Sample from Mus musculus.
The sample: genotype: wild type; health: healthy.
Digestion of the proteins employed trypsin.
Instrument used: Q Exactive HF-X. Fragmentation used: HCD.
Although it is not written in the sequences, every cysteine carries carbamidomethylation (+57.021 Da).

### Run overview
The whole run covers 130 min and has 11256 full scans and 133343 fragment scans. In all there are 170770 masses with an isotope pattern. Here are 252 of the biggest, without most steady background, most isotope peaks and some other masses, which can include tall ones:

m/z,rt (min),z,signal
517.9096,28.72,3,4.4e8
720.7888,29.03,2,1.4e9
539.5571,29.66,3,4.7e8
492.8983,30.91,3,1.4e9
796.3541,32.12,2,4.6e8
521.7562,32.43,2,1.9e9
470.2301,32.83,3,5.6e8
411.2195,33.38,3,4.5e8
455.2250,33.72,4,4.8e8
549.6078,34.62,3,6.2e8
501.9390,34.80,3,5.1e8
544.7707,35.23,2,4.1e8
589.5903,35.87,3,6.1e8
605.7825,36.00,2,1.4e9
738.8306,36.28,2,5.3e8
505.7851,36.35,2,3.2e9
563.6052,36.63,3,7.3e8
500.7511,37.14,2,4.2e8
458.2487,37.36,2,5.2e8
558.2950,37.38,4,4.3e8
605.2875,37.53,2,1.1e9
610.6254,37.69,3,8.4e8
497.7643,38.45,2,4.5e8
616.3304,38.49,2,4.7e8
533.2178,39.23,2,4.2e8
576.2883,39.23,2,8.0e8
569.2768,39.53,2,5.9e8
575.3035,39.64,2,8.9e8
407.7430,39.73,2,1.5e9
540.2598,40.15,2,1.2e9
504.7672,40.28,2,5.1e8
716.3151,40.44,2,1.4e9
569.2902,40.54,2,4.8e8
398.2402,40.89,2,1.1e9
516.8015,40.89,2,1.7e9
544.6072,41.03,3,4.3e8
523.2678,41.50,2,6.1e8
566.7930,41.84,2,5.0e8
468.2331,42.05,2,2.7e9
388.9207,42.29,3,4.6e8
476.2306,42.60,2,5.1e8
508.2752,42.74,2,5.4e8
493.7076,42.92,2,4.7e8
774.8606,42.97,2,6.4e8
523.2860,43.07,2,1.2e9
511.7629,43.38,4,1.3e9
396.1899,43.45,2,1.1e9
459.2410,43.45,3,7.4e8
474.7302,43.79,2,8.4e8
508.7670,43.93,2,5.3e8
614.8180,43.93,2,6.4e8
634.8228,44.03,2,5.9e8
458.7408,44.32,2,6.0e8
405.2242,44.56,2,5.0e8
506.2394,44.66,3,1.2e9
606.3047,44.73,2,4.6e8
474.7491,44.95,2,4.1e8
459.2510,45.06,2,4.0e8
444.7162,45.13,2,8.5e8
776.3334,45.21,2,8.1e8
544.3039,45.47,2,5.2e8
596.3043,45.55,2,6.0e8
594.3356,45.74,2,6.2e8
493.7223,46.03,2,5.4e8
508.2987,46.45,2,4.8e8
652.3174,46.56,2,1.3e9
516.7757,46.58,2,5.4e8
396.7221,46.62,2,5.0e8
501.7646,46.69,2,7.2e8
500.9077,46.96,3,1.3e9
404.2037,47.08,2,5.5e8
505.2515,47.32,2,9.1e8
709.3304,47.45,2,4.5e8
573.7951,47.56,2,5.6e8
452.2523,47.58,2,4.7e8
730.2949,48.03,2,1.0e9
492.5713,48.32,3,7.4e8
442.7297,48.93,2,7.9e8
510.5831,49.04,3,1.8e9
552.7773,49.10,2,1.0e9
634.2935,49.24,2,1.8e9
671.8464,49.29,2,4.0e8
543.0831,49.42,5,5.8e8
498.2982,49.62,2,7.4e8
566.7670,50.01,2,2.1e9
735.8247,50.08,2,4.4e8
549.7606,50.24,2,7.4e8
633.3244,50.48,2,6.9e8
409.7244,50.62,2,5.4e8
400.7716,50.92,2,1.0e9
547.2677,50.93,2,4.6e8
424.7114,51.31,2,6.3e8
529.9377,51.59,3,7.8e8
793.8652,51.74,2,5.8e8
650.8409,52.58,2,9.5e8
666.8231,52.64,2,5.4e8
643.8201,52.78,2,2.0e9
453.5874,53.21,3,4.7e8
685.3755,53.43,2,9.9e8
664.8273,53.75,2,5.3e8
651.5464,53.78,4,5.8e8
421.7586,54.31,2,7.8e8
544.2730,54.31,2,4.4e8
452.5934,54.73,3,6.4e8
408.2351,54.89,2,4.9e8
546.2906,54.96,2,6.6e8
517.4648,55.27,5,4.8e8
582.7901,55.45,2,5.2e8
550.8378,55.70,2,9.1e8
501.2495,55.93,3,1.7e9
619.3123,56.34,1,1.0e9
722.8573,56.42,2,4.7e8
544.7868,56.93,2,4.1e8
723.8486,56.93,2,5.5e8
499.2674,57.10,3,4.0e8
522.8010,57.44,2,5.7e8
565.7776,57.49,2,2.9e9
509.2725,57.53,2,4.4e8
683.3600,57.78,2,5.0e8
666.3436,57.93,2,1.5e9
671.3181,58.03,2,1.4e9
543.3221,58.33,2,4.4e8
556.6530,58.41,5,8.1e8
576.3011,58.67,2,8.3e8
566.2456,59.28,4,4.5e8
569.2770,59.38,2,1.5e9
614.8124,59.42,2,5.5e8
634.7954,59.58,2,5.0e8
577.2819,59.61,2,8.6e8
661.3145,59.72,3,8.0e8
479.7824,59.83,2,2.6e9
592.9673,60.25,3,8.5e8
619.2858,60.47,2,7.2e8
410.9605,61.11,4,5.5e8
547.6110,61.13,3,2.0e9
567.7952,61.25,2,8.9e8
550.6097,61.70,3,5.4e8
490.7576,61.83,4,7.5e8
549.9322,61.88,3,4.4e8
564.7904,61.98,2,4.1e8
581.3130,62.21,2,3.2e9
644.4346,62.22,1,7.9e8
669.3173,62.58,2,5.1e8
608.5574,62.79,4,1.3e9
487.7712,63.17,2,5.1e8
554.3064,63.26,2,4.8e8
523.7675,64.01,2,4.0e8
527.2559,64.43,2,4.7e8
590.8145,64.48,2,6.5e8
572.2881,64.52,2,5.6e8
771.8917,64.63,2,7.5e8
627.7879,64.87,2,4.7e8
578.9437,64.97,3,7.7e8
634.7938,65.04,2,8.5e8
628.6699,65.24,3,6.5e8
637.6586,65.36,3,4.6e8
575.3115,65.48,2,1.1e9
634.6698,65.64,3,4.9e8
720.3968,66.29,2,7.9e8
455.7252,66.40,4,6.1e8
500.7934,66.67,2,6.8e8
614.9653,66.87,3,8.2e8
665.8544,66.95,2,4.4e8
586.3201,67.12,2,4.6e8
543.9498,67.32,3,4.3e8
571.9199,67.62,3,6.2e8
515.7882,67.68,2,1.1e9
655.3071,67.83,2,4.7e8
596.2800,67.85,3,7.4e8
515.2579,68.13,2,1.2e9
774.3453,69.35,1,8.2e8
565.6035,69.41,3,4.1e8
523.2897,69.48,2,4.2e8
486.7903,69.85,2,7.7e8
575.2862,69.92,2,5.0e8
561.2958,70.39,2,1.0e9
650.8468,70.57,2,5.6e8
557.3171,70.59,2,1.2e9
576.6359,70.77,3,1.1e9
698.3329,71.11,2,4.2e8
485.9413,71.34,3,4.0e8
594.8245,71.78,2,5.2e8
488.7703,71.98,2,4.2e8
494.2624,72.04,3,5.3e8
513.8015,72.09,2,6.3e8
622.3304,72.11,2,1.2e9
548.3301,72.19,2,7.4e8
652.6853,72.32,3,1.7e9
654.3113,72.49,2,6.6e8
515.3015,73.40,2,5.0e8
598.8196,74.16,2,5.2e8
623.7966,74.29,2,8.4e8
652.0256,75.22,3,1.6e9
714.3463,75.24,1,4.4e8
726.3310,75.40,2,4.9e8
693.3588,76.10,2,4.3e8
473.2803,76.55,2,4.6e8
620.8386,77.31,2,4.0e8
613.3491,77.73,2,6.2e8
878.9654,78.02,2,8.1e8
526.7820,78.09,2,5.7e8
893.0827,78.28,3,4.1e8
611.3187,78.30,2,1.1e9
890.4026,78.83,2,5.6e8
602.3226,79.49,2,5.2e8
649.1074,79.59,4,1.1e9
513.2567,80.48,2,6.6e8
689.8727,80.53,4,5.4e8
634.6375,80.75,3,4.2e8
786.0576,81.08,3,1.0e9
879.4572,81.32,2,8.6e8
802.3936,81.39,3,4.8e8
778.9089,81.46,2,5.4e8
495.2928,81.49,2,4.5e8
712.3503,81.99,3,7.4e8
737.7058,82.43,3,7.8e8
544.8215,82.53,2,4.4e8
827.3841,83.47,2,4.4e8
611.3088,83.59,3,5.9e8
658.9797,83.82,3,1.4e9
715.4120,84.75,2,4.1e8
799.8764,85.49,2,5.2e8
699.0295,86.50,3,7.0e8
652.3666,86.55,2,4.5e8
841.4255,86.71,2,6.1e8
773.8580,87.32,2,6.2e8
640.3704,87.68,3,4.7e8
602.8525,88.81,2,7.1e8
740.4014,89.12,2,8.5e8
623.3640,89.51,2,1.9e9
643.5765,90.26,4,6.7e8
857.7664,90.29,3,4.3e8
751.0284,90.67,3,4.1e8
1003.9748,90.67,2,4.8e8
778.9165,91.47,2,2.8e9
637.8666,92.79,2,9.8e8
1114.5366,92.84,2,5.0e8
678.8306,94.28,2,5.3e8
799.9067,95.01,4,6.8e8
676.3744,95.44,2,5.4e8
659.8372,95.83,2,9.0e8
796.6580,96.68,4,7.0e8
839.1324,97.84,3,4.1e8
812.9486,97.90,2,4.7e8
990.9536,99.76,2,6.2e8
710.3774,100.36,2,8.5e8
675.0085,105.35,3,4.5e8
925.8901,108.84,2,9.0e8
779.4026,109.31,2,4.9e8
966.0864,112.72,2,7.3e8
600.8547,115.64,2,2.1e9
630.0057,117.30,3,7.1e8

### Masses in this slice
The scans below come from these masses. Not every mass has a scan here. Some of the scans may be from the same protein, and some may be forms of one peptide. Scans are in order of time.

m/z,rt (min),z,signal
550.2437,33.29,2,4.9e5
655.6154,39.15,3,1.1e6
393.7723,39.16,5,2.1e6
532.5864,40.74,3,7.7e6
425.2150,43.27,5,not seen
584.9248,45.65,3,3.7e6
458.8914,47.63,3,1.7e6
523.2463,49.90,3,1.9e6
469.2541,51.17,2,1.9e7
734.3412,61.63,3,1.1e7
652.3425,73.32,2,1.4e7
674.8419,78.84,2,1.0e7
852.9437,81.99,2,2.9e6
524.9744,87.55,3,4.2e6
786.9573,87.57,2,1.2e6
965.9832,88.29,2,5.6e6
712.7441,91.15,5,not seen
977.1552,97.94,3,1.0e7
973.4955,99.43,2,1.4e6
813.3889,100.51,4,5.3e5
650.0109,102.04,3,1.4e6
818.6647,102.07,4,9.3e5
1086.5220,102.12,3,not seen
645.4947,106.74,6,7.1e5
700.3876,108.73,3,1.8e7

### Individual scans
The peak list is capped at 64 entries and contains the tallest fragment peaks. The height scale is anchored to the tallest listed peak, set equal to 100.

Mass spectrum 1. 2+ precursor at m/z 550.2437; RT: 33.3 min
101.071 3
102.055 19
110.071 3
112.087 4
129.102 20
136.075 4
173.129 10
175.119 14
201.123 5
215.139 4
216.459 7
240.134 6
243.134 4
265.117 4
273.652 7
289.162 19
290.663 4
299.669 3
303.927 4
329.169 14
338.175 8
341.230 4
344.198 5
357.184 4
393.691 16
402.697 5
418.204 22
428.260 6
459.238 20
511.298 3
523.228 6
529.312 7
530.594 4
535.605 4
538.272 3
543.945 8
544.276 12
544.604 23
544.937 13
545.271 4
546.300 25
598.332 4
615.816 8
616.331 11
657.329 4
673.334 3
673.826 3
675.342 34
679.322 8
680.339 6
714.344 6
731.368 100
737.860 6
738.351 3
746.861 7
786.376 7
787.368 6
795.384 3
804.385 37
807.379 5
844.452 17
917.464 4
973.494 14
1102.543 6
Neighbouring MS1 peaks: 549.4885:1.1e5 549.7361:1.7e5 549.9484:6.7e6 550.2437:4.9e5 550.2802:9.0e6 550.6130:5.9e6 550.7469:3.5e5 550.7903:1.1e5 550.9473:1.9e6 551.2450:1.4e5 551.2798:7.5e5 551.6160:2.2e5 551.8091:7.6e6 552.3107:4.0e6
Labelled peaks:
- 175.119: y(1)
- 523.228: y(4)
- 679.322: y(6)
- 807.379: y(8)
- 102.055: a(1)
- 265.117: a(2)
- 112.087: R-NH3 immonium
- 136.075: Y immonium
Proposed sequence: EYGAGVCSTR
Estimated confidence: 0.90
Source protein: Serine palmitoyltransferase 2 (Sptlc2, P97363)

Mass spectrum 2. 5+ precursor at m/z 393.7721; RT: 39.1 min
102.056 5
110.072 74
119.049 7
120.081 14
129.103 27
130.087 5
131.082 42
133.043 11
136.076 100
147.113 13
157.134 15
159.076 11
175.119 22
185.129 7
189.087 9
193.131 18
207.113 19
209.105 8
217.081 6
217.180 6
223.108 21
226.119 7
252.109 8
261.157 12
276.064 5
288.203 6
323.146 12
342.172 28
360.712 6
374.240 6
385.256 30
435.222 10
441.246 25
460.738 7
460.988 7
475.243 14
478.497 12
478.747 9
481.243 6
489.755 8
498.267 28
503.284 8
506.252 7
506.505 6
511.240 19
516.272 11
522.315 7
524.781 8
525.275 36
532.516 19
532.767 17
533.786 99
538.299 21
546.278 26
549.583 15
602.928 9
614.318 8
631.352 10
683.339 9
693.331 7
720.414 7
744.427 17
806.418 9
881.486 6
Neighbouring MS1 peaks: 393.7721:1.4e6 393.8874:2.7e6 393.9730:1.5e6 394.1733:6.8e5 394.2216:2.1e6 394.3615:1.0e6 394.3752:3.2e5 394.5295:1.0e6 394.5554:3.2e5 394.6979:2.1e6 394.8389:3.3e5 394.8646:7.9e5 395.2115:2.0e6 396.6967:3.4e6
Labelled peaks:
- 175.119: y(1)
- 475.243: y(3)
- 546.278: y(4)
- 683.339: y(5)
- 342.172: y(5)++
- 435.222: y(7)++
- 511.240: y(12)+++
- 549.583: y(13)+++
- 602.928: y(14)+++
- 159.076: b(2)
- 131.082: a(2)
- 102.056: E immonium
- 110.072: H immonium
- 120.081: F immonium
- 133.043: C(cam) immonium
- 136.076: Y immonium
Proposed sequence: SACDFREDDSVHAYHR
Estimated confidence: 0.99
Source protein: Endonuclease G, mitochondrial (Endog, O08600)

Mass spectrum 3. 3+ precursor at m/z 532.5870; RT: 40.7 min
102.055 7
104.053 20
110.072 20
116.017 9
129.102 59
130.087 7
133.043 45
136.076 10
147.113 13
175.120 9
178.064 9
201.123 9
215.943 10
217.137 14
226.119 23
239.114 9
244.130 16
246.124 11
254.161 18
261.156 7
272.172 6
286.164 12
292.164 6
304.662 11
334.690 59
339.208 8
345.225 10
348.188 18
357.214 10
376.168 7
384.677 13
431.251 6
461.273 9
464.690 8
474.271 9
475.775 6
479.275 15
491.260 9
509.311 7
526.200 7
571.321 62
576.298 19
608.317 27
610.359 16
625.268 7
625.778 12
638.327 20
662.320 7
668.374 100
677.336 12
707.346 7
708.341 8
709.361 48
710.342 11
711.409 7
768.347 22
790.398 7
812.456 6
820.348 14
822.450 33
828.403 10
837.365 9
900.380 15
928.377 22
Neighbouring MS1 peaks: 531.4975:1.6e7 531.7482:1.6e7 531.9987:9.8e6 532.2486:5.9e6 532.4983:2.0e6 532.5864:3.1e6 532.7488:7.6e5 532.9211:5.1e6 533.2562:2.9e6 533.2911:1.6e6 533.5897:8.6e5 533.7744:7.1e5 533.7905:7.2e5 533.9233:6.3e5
Labelled peaks:
- 175.120: y(1)
- 345.225: y(3)
- 474.271: y(4)
- 571.321: y(5)
- 286.164: y(5)++
- 668.374: y(6)
- 334.690: y(6)++
- 828.403: y(7)
- 254.161: b(2)
- 479.275: b(4)
- 608.317: b(5)
- 304.662: b(5)++
- 768.347: b(6)
- 384.677: b(6)++
- 928.377: b(7)
- 464.690: b(7)++
- 376.168: b(6)-NH3++
- 900.380: a(7)
- 102.055: E immonium
- 133.043: C(cam) immonium
Proposed sequence: RPPQECCPPELGR
Estimated confidence: 0.99
Source protein: EMILIN-1 (Emilin1, Q99K41)

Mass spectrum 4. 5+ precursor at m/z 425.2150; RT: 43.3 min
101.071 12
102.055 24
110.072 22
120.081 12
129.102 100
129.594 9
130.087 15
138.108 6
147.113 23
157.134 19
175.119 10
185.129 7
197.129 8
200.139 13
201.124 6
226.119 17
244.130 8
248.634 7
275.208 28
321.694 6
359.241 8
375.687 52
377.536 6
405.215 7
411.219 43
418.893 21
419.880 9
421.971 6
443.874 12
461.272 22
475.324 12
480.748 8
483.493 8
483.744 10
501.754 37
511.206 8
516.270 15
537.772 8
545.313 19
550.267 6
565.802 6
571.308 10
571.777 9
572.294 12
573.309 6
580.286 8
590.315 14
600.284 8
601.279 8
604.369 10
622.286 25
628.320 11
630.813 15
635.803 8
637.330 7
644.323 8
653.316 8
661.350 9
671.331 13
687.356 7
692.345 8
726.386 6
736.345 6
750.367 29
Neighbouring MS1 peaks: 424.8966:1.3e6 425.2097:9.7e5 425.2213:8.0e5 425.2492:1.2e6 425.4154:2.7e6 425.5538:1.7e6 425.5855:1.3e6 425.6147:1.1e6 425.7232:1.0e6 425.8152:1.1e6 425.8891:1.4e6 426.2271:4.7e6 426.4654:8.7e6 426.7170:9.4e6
Labelled peaks: -
Proposed sequence: unknown

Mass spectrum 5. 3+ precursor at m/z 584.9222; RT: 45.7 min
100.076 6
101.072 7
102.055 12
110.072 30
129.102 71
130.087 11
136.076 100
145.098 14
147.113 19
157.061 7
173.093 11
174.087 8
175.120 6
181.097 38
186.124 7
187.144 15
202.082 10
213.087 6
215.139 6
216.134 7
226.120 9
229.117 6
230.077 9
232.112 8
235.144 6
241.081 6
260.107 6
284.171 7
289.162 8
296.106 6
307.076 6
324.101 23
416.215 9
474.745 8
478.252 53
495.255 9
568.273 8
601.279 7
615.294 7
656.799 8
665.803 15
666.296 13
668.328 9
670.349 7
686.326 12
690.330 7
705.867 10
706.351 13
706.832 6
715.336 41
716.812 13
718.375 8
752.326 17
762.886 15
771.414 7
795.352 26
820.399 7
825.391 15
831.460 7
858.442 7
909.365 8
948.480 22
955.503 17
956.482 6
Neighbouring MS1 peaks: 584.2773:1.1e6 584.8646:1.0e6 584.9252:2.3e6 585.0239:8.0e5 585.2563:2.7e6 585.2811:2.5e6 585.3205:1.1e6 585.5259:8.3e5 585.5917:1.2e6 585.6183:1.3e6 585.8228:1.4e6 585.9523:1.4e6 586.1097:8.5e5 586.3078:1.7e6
Labelled peaks:
- 147.113: y(1)
- 284.171: y(2)
- 615.294: y(5)
- 686.326: y(6)
- 601.279: y(10)++
- 665.803: y(11)++
- 715.336: y(12)++
- 795.352: y(13)++
- 324.101: b(2)
- 129.102: y(1)-H2O
- 130.087: y(1)-NH3
- 656.799: y(11)-H2O++
- 706.832: y(12)-NH3++
- 296.106: a(2)
- 102.055: E immonium
- 110.072: H immonium
- 136.076: Y immonium
Proposed sequence: YCVEEEEKAAEMHK
Estimated confidence: 0.99
Source protein: General transcription factor II-I (Gtf2i, Q9ESZ8)

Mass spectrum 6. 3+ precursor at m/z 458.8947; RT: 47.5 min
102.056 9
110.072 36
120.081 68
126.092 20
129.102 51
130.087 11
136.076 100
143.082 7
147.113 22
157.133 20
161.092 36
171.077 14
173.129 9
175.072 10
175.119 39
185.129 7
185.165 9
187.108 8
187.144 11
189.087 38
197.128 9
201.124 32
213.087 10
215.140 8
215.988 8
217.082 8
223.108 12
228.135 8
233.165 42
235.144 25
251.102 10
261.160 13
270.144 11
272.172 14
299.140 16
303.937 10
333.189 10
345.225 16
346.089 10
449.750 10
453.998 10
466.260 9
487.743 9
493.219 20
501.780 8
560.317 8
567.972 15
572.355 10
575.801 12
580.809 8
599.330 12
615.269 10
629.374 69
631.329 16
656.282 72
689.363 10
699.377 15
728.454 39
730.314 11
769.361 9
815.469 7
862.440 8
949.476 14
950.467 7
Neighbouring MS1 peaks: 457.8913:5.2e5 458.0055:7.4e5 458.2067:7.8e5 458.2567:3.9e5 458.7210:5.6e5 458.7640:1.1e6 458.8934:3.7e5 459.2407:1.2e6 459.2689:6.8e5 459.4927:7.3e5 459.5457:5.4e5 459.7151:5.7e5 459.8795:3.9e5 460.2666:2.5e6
Labelled peaks:
- 147.113: y(1)
- 699.377: y(6)
- 862.440: y(7)
- 949.476: y(8)
- 129.102: y(1)-H2O
- 130.087: y(1)-NH3
- 235.144: a(2)
- 110.072: H immonium
- 136.076: Y immonium
Proposed sequence: VYYSYSQISHK
Estimated confidence: 0.90
Source protein: Tuftelin-interacting protein 11 (Tfip11, Q9ERA6)
Likely co-fragmented peptide: FLYCSAR, 2+, precursor 458.72. Ions: y(1) 175.119, b(2) 261.160, y(3) 333.189, y(4) 493.219, y(5) 656.282, y(6) 769.361

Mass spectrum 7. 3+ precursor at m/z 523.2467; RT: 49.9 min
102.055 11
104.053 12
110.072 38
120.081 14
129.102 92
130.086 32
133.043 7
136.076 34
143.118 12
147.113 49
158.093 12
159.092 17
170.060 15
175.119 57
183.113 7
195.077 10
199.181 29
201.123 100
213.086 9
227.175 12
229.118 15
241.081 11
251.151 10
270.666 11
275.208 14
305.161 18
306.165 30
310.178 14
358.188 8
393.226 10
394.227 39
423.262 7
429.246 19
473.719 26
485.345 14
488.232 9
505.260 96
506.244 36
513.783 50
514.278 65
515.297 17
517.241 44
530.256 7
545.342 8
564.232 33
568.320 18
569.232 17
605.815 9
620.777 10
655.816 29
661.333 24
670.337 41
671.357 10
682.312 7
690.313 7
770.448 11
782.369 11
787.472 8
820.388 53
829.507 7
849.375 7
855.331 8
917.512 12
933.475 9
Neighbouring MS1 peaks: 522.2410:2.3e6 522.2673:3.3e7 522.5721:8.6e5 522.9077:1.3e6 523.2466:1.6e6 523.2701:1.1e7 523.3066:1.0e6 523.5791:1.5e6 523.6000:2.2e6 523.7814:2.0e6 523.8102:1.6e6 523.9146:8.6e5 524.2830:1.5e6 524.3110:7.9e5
Labelled peaks:
- 147.113: y(1)
- 310.178: y(2)
- 423.262: y(3)
- 782.369: y(6)
- 655.816: y(11)++
- 129.102: y(1)-H2O
- 130.086: y(1)-NH3
- 241.081: b(2)-NH3
- 569.232: b(5)-NH3
- 682.312: b(6)-NH3
- 564.232: b(10)-H2O++
- 620.777: b(11)-H2O++
- 517.241: parent-H2O+++
- 102.055: E immonium
- 136.076: Y immonium
Proposed sequence: QEGDRLSDEDLYK
Estimated confidence: 0.90
Source protein: Dedicator of cytokinesis protein 7 (Dock7, Q8R1A4)

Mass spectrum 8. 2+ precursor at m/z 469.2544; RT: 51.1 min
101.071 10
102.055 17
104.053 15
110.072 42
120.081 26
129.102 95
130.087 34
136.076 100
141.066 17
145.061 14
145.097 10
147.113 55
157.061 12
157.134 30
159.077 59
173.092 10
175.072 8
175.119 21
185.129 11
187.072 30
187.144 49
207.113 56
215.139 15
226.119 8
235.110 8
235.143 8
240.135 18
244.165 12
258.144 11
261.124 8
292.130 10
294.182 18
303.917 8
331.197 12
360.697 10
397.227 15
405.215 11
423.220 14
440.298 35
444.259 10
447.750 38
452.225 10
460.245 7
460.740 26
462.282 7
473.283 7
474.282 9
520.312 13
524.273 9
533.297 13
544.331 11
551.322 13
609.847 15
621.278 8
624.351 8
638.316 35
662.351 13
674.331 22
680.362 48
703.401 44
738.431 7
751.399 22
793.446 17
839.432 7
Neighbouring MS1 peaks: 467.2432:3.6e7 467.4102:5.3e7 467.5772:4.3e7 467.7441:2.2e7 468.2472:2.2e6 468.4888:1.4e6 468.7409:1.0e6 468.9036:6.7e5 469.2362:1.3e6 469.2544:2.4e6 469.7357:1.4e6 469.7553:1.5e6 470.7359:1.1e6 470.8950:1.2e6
Labelled peaks:
- 147.113: y(1)
- 533.297: y(5)
- 680.362: y(6)
- 258.144: b(2)
- 405.215: b(3)
- 129.102: y(1)-H2O
- 130.087: y(1)-NH3
- 662.351: y(6)-H2O
- 240.135: b(2)-H2O
- 460.245: parent-H2O++
- 460.740: parent-NH3++
- 102.055: E immonium
- 120.081: F immonium
Proposed sequence: KEFVETGK
Estimated confidence: 0.25
Source protein: ATP-binding cassette sub-family C member 2 (Abcc2, Q8VI47), if the peptide is right

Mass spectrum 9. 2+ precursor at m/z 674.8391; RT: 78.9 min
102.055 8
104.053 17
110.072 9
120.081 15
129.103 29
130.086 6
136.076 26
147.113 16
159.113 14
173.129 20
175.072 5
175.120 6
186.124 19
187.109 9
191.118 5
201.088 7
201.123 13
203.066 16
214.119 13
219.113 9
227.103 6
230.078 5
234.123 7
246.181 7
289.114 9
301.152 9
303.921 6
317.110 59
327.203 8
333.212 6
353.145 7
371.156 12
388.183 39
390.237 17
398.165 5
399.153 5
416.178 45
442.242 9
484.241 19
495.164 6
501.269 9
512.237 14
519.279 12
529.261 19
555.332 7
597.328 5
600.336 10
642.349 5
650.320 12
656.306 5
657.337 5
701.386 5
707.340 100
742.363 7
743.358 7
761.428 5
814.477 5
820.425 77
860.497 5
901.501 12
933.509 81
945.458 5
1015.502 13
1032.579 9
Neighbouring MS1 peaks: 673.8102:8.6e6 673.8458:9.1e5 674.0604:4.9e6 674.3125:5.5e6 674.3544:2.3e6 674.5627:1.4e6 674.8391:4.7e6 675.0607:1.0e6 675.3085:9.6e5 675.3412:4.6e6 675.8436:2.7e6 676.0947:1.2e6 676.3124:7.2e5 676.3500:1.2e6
Labelled peaks:
- 147.113: y(1)
- 246.181: y(2)
- 333.212: y(3)
- 390.237: y(4)
- 519.279: y(5)
- 650.320: y(6)
- 707.340: y(7)
- 820.425: y(8)
- 933.509: y(9)
- 1032.579: y(10)
- 203.066: b(2)
- 317.110: b(3)
- 416.178: b(4)
- 529.261: b(5)
- 642.349: b(6)
- 129.103: y(1)-H2O
- 130.086: y(1)-NH3
- 501.269: y(5)-H2O
- 398.165: b(4)-H2O
- 399.153: b(4)-NH3
- 512.237: b(5)-NH3
- 175.072: a(2)
- 289.114: a(3)
- 388.183: a(4)
- 186.124: internal NV-CO
- 214.119: internal NV
- 230.078: internal DN
- 327.203: internal NVL
- 102.055: E immonium
- 104.053: M immonium
Proposed sequence: SDNVLLGMEGSVK
Estimated confidence: 0.90
Source protein: Serine/threonine-protein kinase PAK 2 (Pak2, Q8CIN4)
Likely co-fragmented peptide: SVNFSLTPNEIK, 2+, precursor 674.86. Ions: b(2) 187.109, b(3) 301.152, y(5) 600.336, y(6) 701.386, y(8) 901.501

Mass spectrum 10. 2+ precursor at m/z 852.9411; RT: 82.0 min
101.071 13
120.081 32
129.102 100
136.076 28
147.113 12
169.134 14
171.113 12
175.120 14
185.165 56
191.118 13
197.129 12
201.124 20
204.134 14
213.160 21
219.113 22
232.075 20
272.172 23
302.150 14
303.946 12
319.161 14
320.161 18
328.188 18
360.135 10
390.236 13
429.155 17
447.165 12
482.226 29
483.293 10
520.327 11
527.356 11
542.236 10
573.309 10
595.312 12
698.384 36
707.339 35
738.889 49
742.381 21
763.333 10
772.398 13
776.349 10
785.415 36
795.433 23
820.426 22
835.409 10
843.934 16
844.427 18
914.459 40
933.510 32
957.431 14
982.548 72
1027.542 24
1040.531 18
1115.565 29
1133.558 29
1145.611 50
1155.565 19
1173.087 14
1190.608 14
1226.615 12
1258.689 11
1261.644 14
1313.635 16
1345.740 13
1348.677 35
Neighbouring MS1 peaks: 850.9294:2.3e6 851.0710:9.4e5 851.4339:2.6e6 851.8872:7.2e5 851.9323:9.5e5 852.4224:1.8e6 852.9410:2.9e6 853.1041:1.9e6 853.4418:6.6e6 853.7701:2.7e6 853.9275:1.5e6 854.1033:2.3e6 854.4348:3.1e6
Relative to scan 9, the neutral mass is about 356.20 Da heavier. Recurring here: scan 9's y(1), y(4), y(7), y(8) and y(9).
Labelled peaks:
- 147.113: y(1)
- 390.236: y(4)
- 707.339: y(7)
- 820.426: y(8)
- 933.510: y(9)
- 1261.644: y(12)
- 1348.677: y(13)
- 738.889: y(14)++
- 795.433: y(15)++
- 129.102: y(1)-H2O
- 201.124: a(2)
- 843.934: parent-H2O++
- 844.427: parent-NH3++
Proposed sequence: DIKSDNVLLGMEGSVK
Estimated confidence: 0.90
Source protein: Serine/threonine-protein kinase PAK 2 (Pak2, Q8CIN4)
Likely co-fragmented peptide: FATASADGQIFIYDGK, 2+, precursor 852.42. Ions: y(2) 204.134, b(2) 219.113, y(3) 319.161, b(3) 320.161, y(4) 482.226, y(5) 595.312, y(6) 742.381, y(10) 1155.565, y(12) 1313.635

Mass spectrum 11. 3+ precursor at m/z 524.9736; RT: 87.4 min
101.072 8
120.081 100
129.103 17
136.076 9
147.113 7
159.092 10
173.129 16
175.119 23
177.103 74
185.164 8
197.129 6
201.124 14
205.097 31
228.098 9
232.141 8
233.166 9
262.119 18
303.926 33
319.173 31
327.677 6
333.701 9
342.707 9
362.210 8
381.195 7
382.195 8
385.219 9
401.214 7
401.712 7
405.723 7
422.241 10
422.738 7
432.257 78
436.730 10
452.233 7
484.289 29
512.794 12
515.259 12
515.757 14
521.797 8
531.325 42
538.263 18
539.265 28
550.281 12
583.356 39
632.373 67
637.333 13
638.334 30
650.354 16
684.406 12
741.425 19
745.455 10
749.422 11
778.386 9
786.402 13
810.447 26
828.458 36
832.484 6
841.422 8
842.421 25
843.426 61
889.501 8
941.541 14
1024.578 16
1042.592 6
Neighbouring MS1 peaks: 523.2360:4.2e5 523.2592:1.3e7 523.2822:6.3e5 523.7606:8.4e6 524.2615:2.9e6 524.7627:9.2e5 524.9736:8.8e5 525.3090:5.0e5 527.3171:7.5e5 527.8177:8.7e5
Labelled peaks:
- 175.119: y(1)
- 232.141: y(2)
- 319.173: y(3)
- 432.257: y(4)
- 531.325: y(5)
- 632.373: y(6)
- 745.455: y(7)
- 832.484: y(8)
- 889.501: y(9)
- 385.219: b(3)
- 484.289: b(4)
- 583.356: b(5)
- 684.406: b(6)
- 342.707: b(6)++
- 741.425: b(7)
- 828.458: b(8)
- 941.541: b(9)
- 1042.592: b(10)
- 521.797: b(10)++
- 333.701: b(6)-H2O++
- 362.210: b(7)-H2O++
- 810.447: b(8)-H2O
- 405.723: b(8)-H2O++
- 1024.578: b(10)-H2O
- 512.794: b(10)-H2O++
- 173.129: internal VT-CO
- 201.124: internal VT
Proposed sequence: RLDVVTGSLTVLSGR
Estimated confidence: 0.99
Source protein: EMILIN-1 (Emilin1, Q99K41)

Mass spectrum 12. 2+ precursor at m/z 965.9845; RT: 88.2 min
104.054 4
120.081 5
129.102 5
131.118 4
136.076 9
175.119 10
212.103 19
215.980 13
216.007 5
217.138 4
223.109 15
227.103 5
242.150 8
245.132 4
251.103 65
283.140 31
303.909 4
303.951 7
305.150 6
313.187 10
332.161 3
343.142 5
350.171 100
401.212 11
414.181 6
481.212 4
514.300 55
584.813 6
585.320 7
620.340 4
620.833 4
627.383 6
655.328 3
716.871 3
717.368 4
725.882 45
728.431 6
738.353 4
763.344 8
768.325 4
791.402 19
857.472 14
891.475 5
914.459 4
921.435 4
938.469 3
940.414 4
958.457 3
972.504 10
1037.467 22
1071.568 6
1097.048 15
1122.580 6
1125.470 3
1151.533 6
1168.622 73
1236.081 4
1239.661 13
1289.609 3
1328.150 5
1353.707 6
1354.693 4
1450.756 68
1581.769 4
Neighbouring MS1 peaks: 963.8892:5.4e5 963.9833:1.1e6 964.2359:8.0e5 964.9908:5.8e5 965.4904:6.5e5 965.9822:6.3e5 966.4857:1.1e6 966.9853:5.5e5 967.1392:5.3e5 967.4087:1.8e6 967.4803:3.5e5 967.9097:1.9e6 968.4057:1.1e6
Labelled peaks:
- 175.119: y(1)
- 514.300: y(4)
- 627.383: y(5)
- 728.431: y(6)
- 857.472: y(7)
- 972.504: y(8)
- 1071.568: y(9)
- 1168.622: y(10)
- 584.813: y(10)++
- 1239.661: y(11)
- 1353.707: y(12)
- 1450.756: y(13)
- 725.882: y(13)++
- 791.402: y(14)++
- 251.103: b(2)
- 350.171: b(3)
- 481.212: b(4)
- 763.344: b(7)
- 716.871: y(13)-H2O++
- 717.368: y(13)-NH3++
- 332.161: b(3)-H2O
- 223.109: a(2)
- 212.103: internal PN
- 283.140: internal PNA
- 343.142: internal MPN
- 414.181: internal MPNA
- 655.328: internal PVDETI
- 104.054: M immonium
- 136.076: Y immonium
- 585.320: y(10)++ M+1
Proposed sequence: SYVMPNAPVDETIPLER
Estimated confidence: 0.99
Source protein: Endonuclease G, mitochondrial (Endog, O08600)

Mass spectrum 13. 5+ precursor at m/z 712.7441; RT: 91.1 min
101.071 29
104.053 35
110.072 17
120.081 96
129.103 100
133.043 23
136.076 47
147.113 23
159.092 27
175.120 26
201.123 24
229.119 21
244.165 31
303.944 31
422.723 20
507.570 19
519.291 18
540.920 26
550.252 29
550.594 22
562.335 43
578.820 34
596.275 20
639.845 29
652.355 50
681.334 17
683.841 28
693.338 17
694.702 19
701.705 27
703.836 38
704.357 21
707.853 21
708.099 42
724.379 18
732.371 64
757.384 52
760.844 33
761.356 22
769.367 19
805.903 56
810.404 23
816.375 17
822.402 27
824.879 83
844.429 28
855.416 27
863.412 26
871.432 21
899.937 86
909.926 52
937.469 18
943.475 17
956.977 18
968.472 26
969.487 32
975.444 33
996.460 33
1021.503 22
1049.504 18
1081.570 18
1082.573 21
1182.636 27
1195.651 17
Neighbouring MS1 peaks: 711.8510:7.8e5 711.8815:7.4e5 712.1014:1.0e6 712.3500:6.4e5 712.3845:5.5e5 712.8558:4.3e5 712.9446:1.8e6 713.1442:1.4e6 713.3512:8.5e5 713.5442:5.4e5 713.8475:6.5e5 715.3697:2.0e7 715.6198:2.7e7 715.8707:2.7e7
Labelled peaks:
- 175.120: y(1)
- 757.384: y(6)
- 578.820: y(10)++
- 652.355: y(11)++
- 732.371: y(12)++
- 805.903: y(13)++
- 871.432: y(14)++
- 899.937: y(15)++
- 596.275: b(10)++
- 760.844: b(13)++
- 507.570: b(13)+++
- 824.879: b(14)++
- 550.252: b(14)+++
- 909.926: b(16)++
- 975.444: b(17)++
- 519.291: y(9)-H2O++
- 816.375: b(14)-NH3++
- 201.123: internal VE-CO
- 229.119: internal VE
- 101.071: Q immonium
- 104.053: M immonium
- 110.072: H immonium
- 120.081: F immonium
- 133.043: C(cam) immonium
- 159.092: W immonium
Proposed sequence: KEGSSHNWQHITDQIGMFCFTGLKPEQVER
Estimated confidence: 0.90
Source protein: Aspartate aminotransferase, mitochondrial (Got2, P05202)

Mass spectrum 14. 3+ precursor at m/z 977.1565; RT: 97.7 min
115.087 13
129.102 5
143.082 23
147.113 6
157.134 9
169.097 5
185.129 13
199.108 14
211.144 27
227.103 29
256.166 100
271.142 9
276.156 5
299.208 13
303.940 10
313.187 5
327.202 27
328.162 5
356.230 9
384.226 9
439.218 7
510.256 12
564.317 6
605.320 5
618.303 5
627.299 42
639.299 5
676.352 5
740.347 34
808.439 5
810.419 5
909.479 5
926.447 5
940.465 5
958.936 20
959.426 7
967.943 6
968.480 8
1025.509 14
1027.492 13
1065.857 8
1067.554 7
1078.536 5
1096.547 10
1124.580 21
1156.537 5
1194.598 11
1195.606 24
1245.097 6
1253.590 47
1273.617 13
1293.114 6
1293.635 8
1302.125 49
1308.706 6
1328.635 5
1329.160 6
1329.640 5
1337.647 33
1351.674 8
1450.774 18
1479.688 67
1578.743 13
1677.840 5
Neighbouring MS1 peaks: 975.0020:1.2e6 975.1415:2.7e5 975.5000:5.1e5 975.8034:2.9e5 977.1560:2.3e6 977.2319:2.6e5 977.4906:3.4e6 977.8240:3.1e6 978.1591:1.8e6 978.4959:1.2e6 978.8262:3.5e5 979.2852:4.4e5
Labelled peaks:
- 147.113: y(1)
- 276.156: y(2)
- 439.218: y(3)
- 510.256: y(4)
- 639.299: y(5)
- 740.347: y(6)
- 940.465: y(8)
- 1027.492: y(9)
- 1156.537: y(10)
- 1253.590: y(11)
- 627.299: y(11)++
- 1479.688: y(13)
- 1578.743: y(14)
- 1677.840: y(15)
- 1078.536: y(19)++
- 1194.598: y(21)++
- 1245.097: y(22)++
- 1273.617: y(23)++
- 1302.125: y(24)++
- 1337.647: y(25)++
- 143.082: b(2)
- 256.166: b(3)
- 327.202: b(4)
- 384.226: b(5)
- 676.352: b(14)++
- 1450.774: b(15)
- 129.102: y(1)-H2O
- 1293.114: y(24)-H2O++
- 1328.635: y(25)-H2O++
- 115.087: a(2)
- 299.208: a(4)
- 356.230: a(5)
- 157.134: internal AL-CO
- 185.129: internal AL
- 199.108: internal PE-CO
- 227.103: internal PE
- 313.187: internal ALAG
Proposed sequence: AALAGGTTMIIDHVVPEPESSLTEAYEK
Estimated confidence: 0.99
Source protein: Dihydropyrimidinase-related protein 3 (Dpysl3, Q62188)

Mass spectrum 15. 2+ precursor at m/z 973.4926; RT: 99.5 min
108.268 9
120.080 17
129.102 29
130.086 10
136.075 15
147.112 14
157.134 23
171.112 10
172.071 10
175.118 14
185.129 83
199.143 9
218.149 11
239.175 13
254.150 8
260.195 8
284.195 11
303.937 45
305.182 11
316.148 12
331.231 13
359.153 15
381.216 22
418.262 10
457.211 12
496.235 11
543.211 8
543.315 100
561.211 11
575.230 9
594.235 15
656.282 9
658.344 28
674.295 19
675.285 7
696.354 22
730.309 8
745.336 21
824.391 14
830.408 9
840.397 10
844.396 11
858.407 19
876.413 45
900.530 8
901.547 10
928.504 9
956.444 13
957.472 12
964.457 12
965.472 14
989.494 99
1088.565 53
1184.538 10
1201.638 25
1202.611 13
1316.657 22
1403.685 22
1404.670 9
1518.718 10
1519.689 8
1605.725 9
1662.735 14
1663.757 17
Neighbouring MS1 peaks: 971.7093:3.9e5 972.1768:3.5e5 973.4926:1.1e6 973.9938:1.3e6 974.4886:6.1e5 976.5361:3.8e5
Labelled peaks:
- 147.112: y(1)
- 260.195: y(2)
- 331.231: y(3)
- 543.315: y(5)
- 658.344: y(6)
- 876.413: y(7)
- 989.494: y(8)
- 1088.565: y(9)
- 1201.638: y(10)
- 1316.657: y(11)
- 1518.718: y(13)
- 1605.725: y(14)
- 185.129: b(2)
- 284.195: b(3)
- 745.336: b(8)
- 858.407: b(9)
- 957.472: b(10)
- 1403.685: b(13)
- 129.102: y(1)-H2O
- 130.086: y(1)-NH3
- 840.397: b(9)-H2O
- 157.134: a(2)
- 171.112: internal AV
- 316.148: internal SDL
- 359.153: internal VGSD
Proposed sequence: IAVGSDSDLVIW[Dioxidation]DPDALK
Estimated confidence: 0.90
Source protein: Dihydropyrimidinase-related protein 3 (Dpysl3, Q62188)

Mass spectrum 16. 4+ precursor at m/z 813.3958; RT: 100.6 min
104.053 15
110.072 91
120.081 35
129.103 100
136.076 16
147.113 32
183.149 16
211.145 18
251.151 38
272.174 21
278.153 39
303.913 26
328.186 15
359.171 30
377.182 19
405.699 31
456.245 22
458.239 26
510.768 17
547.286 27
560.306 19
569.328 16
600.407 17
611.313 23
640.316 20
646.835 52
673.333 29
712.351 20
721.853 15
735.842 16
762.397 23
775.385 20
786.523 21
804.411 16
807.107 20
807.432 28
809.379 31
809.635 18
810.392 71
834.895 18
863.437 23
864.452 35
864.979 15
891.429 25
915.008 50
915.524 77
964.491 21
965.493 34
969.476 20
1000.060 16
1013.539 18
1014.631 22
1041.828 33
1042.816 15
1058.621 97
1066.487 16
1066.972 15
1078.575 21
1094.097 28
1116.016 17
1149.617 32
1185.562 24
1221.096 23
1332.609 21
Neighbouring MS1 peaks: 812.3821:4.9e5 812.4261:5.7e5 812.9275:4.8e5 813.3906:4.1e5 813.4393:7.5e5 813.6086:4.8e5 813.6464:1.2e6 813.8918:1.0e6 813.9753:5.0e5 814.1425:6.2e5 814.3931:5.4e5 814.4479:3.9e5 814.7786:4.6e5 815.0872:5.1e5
Labelled peaks:
- 147.113: y(1)
- 278.153: y(2)
- 969.476: y(9)
- 1185.562: y(11)
- 1332.609: y(12)
- 1066.487: y(18)++
- 1116.016: y(19)++
- 1221.096: y(21)++
- 673.333: b(6)
- 810.392: b(7)
- 405.699: b(7)++
- 510.768: b(9)++
- 560.306: b(10)++
- 721.853: b(12)++
- 834.895: b(14)++
- 891.429: b(15)++
- 640.316: b(16)+++
- 129.103: y(1)-H2O
- 328.186: internal DLV
- 104.053: M immonium
- 110.072: H immonium
- 120.081: F immonium
- 136.076: Y immonium
Proposed sequence: KCGDLVHPLVYCPELHFSEFTSAVADMK
Estimated confidence: 0.90
Source protein: Probable aminopeptidase NPEPL1 (Npepl1, Q6NSR8)

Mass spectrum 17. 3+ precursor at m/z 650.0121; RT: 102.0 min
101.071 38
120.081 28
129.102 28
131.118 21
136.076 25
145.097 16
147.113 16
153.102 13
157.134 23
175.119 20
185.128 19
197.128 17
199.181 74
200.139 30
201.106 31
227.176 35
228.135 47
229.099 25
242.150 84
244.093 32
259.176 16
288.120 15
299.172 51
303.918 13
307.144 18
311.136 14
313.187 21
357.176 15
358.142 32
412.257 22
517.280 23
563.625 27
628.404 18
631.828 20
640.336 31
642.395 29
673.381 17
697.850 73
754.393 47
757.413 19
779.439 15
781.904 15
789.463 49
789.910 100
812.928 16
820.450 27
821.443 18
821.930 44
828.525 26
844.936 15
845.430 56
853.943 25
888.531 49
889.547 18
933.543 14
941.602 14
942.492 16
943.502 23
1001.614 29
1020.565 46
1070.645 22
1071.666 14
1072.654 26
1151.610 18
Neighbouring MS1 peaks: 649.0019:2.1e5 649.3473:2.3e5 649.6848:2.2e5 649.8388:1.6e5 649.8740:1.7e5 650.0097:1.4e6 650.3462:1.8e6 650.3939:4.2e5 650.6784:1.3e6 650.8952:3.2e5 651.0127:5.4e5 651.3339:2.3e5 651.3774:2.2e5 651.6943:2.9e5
Labelled peaks:
- 147.113: y(1)
- 307.144: y(2)
- 517.280: y(4)
- 673.381: y(5)
- 820.450: y(6)
- 1020.565: y(8)
- 1151.610: y(9)
- 640.336: y(10)++
- 697.850: y(11)++
- 754.393: y(12)++
- 789.910: y(13)++
- 853.943: y(14)++
- 242.150: b(3)
- 821.443: b(15)++
- 129.102: y(1)-H2O
- 631.828: y(10)-NH3++
- 844.936: y(14)-H2O++
- 845.430: y(14)-NH3++
- 812.928: b(15)-NH3++
- 101.071: a(2)
- 313.187: internal ALQ
- 357.176: internal IDQ
- 120.081: F immonium
Proposed sequence: GALQAIDQMSLFRPLCK
Estimated confidence: 0.99
Source protein: 2-hydroxyacyl-CoA lyase 2 (Ilvbl, Q8BU33)

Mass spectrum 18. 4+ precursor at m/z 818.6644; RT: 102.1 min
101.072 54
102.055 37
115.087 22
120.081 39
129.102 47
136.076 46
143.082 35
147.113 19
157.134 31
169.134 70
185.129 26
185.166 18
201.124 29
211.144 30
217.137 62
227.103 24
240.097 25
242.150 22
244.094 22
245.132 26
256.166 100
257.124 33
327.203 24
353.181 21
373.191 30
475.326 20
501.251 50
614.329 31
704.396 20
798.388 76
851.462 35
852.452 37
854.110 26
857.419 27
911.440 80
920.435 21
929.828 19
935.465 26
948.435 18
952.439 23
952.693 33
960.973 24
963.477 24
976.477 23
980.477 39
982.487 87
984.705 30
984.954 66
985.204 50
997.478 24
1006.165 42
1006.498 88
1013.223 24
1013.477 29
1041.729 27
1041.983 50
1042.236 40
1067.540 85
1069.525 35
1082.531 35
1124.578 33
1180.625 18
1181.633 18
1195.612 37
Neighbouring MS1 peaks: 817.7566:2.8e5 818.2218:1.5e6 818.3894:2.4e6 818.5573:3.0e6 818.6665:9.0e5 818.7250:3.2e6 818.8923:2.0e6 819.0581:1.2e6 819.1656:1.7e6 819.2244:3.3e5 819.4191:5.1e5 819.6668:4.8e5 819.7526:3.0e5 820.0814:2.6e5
Compared with scan 14, the neutral mass is about 342.18 Da heavier. The peaks in common include that scan's b(2), b(3) and b(4). Shifted by that mass, divided by the ion's charge: scan 14's y(6) to 1082.531 (y(8) here), y(11)++ to 798.388 (y(13)++ here).
Labelled peaks:
- 1082.531: y(8)
- 1195.612: y(9)
- 798.388: y(13)++
- 911.440: y(15)++
- 960.973: y(16)++
- 963.477: y(25)+++
- 982.487: y(26)+++
- 1006.165: y(27)+++
- 1067.540: y(29)+++
- 143.082: b(2)
- 256.166: b(3)
- 327.203: b(4)
- 115.087: a(2)
- 242.150: internal LAG
- 102.055: E immonium
- 136.076: Y immonium
- 1006.498: y(27)+++ M+1
Proposed sequence: AALAGGTTMIIDHVVPEPESSLTEAYEKWR
Estimated confidence: 0.90
Source protein: Dihydropyrimidinase-related protein 3 (Dpysl3, Q62188)

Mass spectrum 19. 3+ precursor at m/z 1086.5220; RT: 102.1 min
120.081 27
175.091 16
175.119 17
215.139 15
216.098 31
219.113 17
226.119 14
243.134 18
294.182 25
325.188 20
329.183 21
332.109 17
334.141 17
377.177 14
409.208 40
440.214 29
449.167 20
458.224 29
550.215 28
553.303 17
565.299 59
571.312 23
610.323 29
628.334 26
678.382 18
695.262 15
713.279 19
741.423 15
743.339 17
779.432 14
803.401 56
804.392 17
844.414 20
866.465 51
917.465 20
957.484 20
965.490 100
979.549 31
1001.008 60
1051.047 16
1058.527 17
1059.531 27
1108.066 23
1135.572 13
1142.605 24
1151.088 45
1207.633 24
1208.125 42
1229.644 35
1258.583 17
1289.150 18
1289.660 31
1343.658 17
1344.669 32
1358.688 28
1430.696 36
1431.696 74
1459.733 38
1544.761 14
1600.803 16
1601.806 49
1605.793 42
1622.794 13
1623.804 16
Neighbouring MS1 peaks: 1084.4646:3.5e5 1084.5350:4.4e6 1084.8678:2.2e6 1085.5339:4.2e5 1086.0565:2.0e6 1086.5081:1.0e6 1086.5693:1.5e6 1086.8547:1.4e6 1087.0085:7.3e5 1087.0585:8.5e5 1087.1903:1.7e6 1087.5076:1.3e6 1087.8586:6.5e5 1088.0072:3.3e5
Labelled peaks:
- 175.119: y(1)
- 1258.583: y(10)
- 1605.793: y(13)
- 803.401: y(13)++
- 965.490: y(16)++
- 1001.008: y(17)++
- 1151.088: y(20)++
- 1207.633: y(21)++
- 1289.150: y(22)++
- 844.414: y(14)-NH3++
- 175.091: a(2)
- 325.188: internal PQV
- 332.109: internal DDT
- 120.081: F immonium
- 1208.125: y(21)++ M+1
- 1289.660: y(22)++ M+1
Proposed sequence: AMDDTFYLSNVAPQVPHLNQNAWNNLER
Estimated confidence: 0.90
Source protein: Endonuclease G, mitochondrial (Endog, O08600)
Likely co-fragmented peptide: FADDTYTESYISTIGVDFK, 2+, precursor 1086.50. Ions: b(2) 219.113, y(2) 294.182, b(3) 334.141, y(3) 409.208, b(4) 449.167, b(5) 550.215, y(5) 565.299, y(6) 678.382, b(6) 713.279, y(7) 779.432, y(8) 866.465, y(9) 979.549, y(10) 1142.605, y(11) 1229.644, y(12) 1358.688, y(13) 1459.733, y(14) 1622.794

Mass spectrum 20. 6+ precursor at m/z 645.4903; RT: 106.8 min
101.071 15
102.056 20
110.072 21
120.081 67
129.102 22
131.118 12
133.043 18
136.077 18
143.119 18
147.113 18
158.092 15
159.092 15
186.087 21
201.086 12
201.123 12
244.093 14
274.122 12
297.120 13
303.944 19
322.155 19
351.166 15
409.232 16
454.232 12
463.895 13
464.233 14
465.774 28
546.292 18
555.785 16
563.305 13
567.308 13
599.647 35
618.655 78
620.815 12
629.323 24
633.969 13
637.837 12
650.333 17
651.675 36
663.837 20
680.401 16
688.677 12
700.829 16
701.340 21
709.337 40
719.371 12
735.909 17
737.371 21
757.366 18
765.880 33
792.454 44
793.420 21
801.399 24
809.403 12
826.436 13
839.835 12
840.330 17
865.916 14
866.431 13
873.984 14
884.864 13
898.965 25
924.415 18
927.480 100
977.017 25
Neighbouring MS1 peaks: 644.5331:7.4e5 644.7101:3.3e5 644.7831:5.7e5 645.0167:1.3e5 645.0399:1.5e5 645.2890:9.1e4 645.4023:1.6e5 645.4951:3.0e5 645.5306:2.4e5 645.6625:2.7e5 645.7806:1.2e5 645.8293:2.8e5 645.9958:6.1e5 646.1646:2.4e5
Labelled peaks:
- 147.113: y(1)
- 454.232: y(4)
- 567.308: y(5)
- 680.401: y(6)
- 409.232: y(7)++
- 465.774: y(8)++
- 793.420: y(14)++
- 898.965: y(16)++
- 599.647: y(16)+++
- 927.480: y(17)++
- 618.655: y(17)+++
- 977.017: y(18)++
- 651.675: y(18)+++
- 186.087: b(2)
- 555.785: b(10)++
- 629.323: b(11)++
- 709.337: b(12)++
- 765.880: b(13)++
- 801.399: b(14)++
- 865.916: b(15)++
- 129.102: y(1)-H2O
- 620.815: b(11)-NH3++
- 700.829: b(12)-NH3++
- 757.366: b(13)-NH3++
- 101.071: a(1)
- 158.092: a(2)
- 201.086: internal AE
- 244.093: internal EN
- 274.122: internal CL
- 102.056: E immonium
- 110.072: H immonium
- 120.081: F immonium
- 133.043: C(cam) immonium
- 136.077: Y immonium
Proposed sequence: QGFKDNLHAVFCLAENAVGPNATRPDDIHLLYSGK
Estimated confidence: 0.90
Source protein: Probable aminopeptidase NPEPL1 (Npepl1, Q6NSR8)

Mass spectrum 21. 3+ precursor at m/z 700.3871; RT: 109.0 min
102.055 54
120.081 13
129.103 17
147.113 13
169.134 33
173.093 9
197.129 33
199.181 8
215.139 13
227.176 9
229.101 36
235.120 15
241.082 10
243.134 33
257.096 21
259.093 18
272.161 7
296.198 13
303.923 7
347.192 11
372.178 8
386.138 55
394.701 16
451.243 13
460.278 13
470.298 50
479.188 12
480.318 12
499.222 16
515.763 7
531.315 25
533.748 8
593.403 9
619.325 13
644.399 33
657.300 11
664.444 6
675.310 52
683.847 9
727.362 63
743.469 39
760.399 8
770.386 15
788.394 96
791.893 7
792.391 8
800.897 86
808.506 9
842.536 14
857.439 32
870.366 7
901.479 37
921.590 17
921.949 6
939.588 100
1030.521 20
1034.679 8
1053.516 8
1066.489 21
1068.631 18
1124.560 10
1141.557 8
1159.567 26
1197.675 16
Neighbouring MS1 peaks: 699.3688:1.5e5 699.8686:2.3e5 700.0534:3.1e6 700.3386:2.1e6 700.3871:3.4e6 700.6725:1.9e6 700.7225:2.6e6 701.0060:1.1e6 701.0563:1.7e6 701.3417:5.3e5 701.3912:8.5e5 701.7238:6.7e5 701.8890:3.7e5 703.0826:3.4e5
Labelled peaks:
- 147.113: y(1)
- 347.192: y(3)
- 460.278: y(4)
- 531.315: y(5)
- 644.399: y(6)
- 743.469: y(7)
- 842.536: y(8)
- 939.588: y(9)
- 470.298: y(9)++
- 1068.631: y(10)
- 1197.675: y(11)
- 235.120: b(2)
- 479.188: b(4)
- 675.310: b(6)
- 788.394: b(7)
- 394.701: b(7)++
- 901.479: b(8)
- 451.243: b(8)++
- 1030.521: b(9)
- 515.763: b(9)++
- 1159.567: b(10)
- 129.103: y(1)-H2O
- 657.300: b(6)-H2O
- 770.386: b(7)-H2O
- 1141.557: b(10)-H2O
- 760.399: a(7)
- 169.134: internal PV-CO
- 197.129: internal PV
- 199.181: internal LL-CO
- 215.139: internal LE-CO
- 227.176: internal LL
- 241.082: internal EE-H2O
- 243.134: internal LE
- 259.093: internal EE
- 296.198: internal PVV
- 372.178: internal LEE
- 480.318: internal PVVLA
- 593.403: internal PVVLAL
- 102.055: E immonium
Proposed sequence: HPDEPVLLEEPVVLALAEK selected as M+1
Estimated confidence: 0.90
Source protein: Aldo-keto reductase family 1 member A1 (Akr1a1, Q9JII6)

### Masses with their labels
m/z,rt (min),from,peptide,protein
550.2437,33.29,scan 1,EYGAGVCSTR,Sptlc2
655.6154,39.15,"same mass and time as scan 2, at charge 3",SACDFREDDSVHAYHR,Endog
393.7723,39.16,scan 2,SACDFREDDSVHAYHR,Endog
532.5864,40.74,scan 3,RPPQECCPPELGR,Emilin1
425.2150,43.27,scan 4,unknown,-
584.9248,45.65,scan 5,YCVEEEEKAAEMHK,Gtf2i
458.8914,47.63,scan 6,VYYSYSQISHK,Tfip11
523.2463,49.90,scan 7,QEGDRLSDEDLYK,Dock7
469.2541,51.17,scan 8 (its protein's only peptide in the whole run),KEFVETGK (only a guess),"Abcc2, if the peptide is right (rests on one peptide)"
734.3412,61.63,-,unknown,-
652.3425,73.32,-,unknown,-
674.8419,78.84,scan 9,SDNVLLGMEGSVK,Pak2
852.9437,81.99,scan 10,DIKSDNVLLGMEGSVK,Pak2
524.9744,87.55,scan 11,RLDVVTGSLTVLSGR,Emilin1
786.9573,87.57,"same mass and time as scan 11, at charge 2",RLDVVTGSLTVLSGR,Emilin1
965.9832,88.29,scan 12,SYVMPNAPVDETIPLER,Endog
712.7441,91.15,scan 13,KEGSSHNWQHITDQIGMFCFTGLKPEQVER,Got2
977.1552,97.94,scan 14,AALAGGTTMIIDHVVPEPESSLTEAYEK,Dpysl3
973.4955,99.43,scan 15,IAVGSDSDLVIW[Dioxidation]DPDALK,Dpysl3
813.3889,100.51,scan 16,KCGDLVHPLVYCPELHFSEFTSAVADMK,Npepl1
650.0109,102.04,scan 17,GALQAIDQMSLFRPLCK,Ilvbl
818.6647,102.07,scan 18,AALAGGTTMIIDHVVPEPESSLTEAYEKWR,Dpysl3
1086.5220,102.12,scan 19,AMDDTFYLSNVAPQVPHLNQNAWNNLER,Endog
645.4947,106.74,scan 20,QGFKDNLHAVFCLAENAVGPNATRPDDIHLLYSGK,Npepl1
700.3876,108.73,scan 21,HPDEPVLLEEPVVLALAEK selected as M+1,Akr1a1

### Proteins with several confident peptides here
- Scans 2, 12 and 19: 3 peptides of Endonuclease G, mitochondrial (Endog, O08600). These scans cover residues 108-123, 151-178 and 243-259 of its 294 residues.
- Scans 3 and 11: 2 peptides of EMILIN-1 (Emilin1, Q99K41). These scans cover residues 349-361 and 369-383 of its 1017 residues.
- Scans 9 and 10: 2 peptides of Serine/threonine-protein kinase PAK 2 (Pak2, Q8CIN4). These scans cover residues 368-383 of its 524 residues.
- Scans 14, 15 and 18: 3 peptides of Dihydropyrimidinase-related protein 3 (Dpysl3, Q62188). These scans cover residues 95-124 and 401-418 of its 570 residues.
- Scans 16 and 20: 2 peptides of Probable aminopeptidase NPEPL1 (Npepl1, Q6NSR8). These scans cover residues 300-334 and 403-430 of its 524 residues.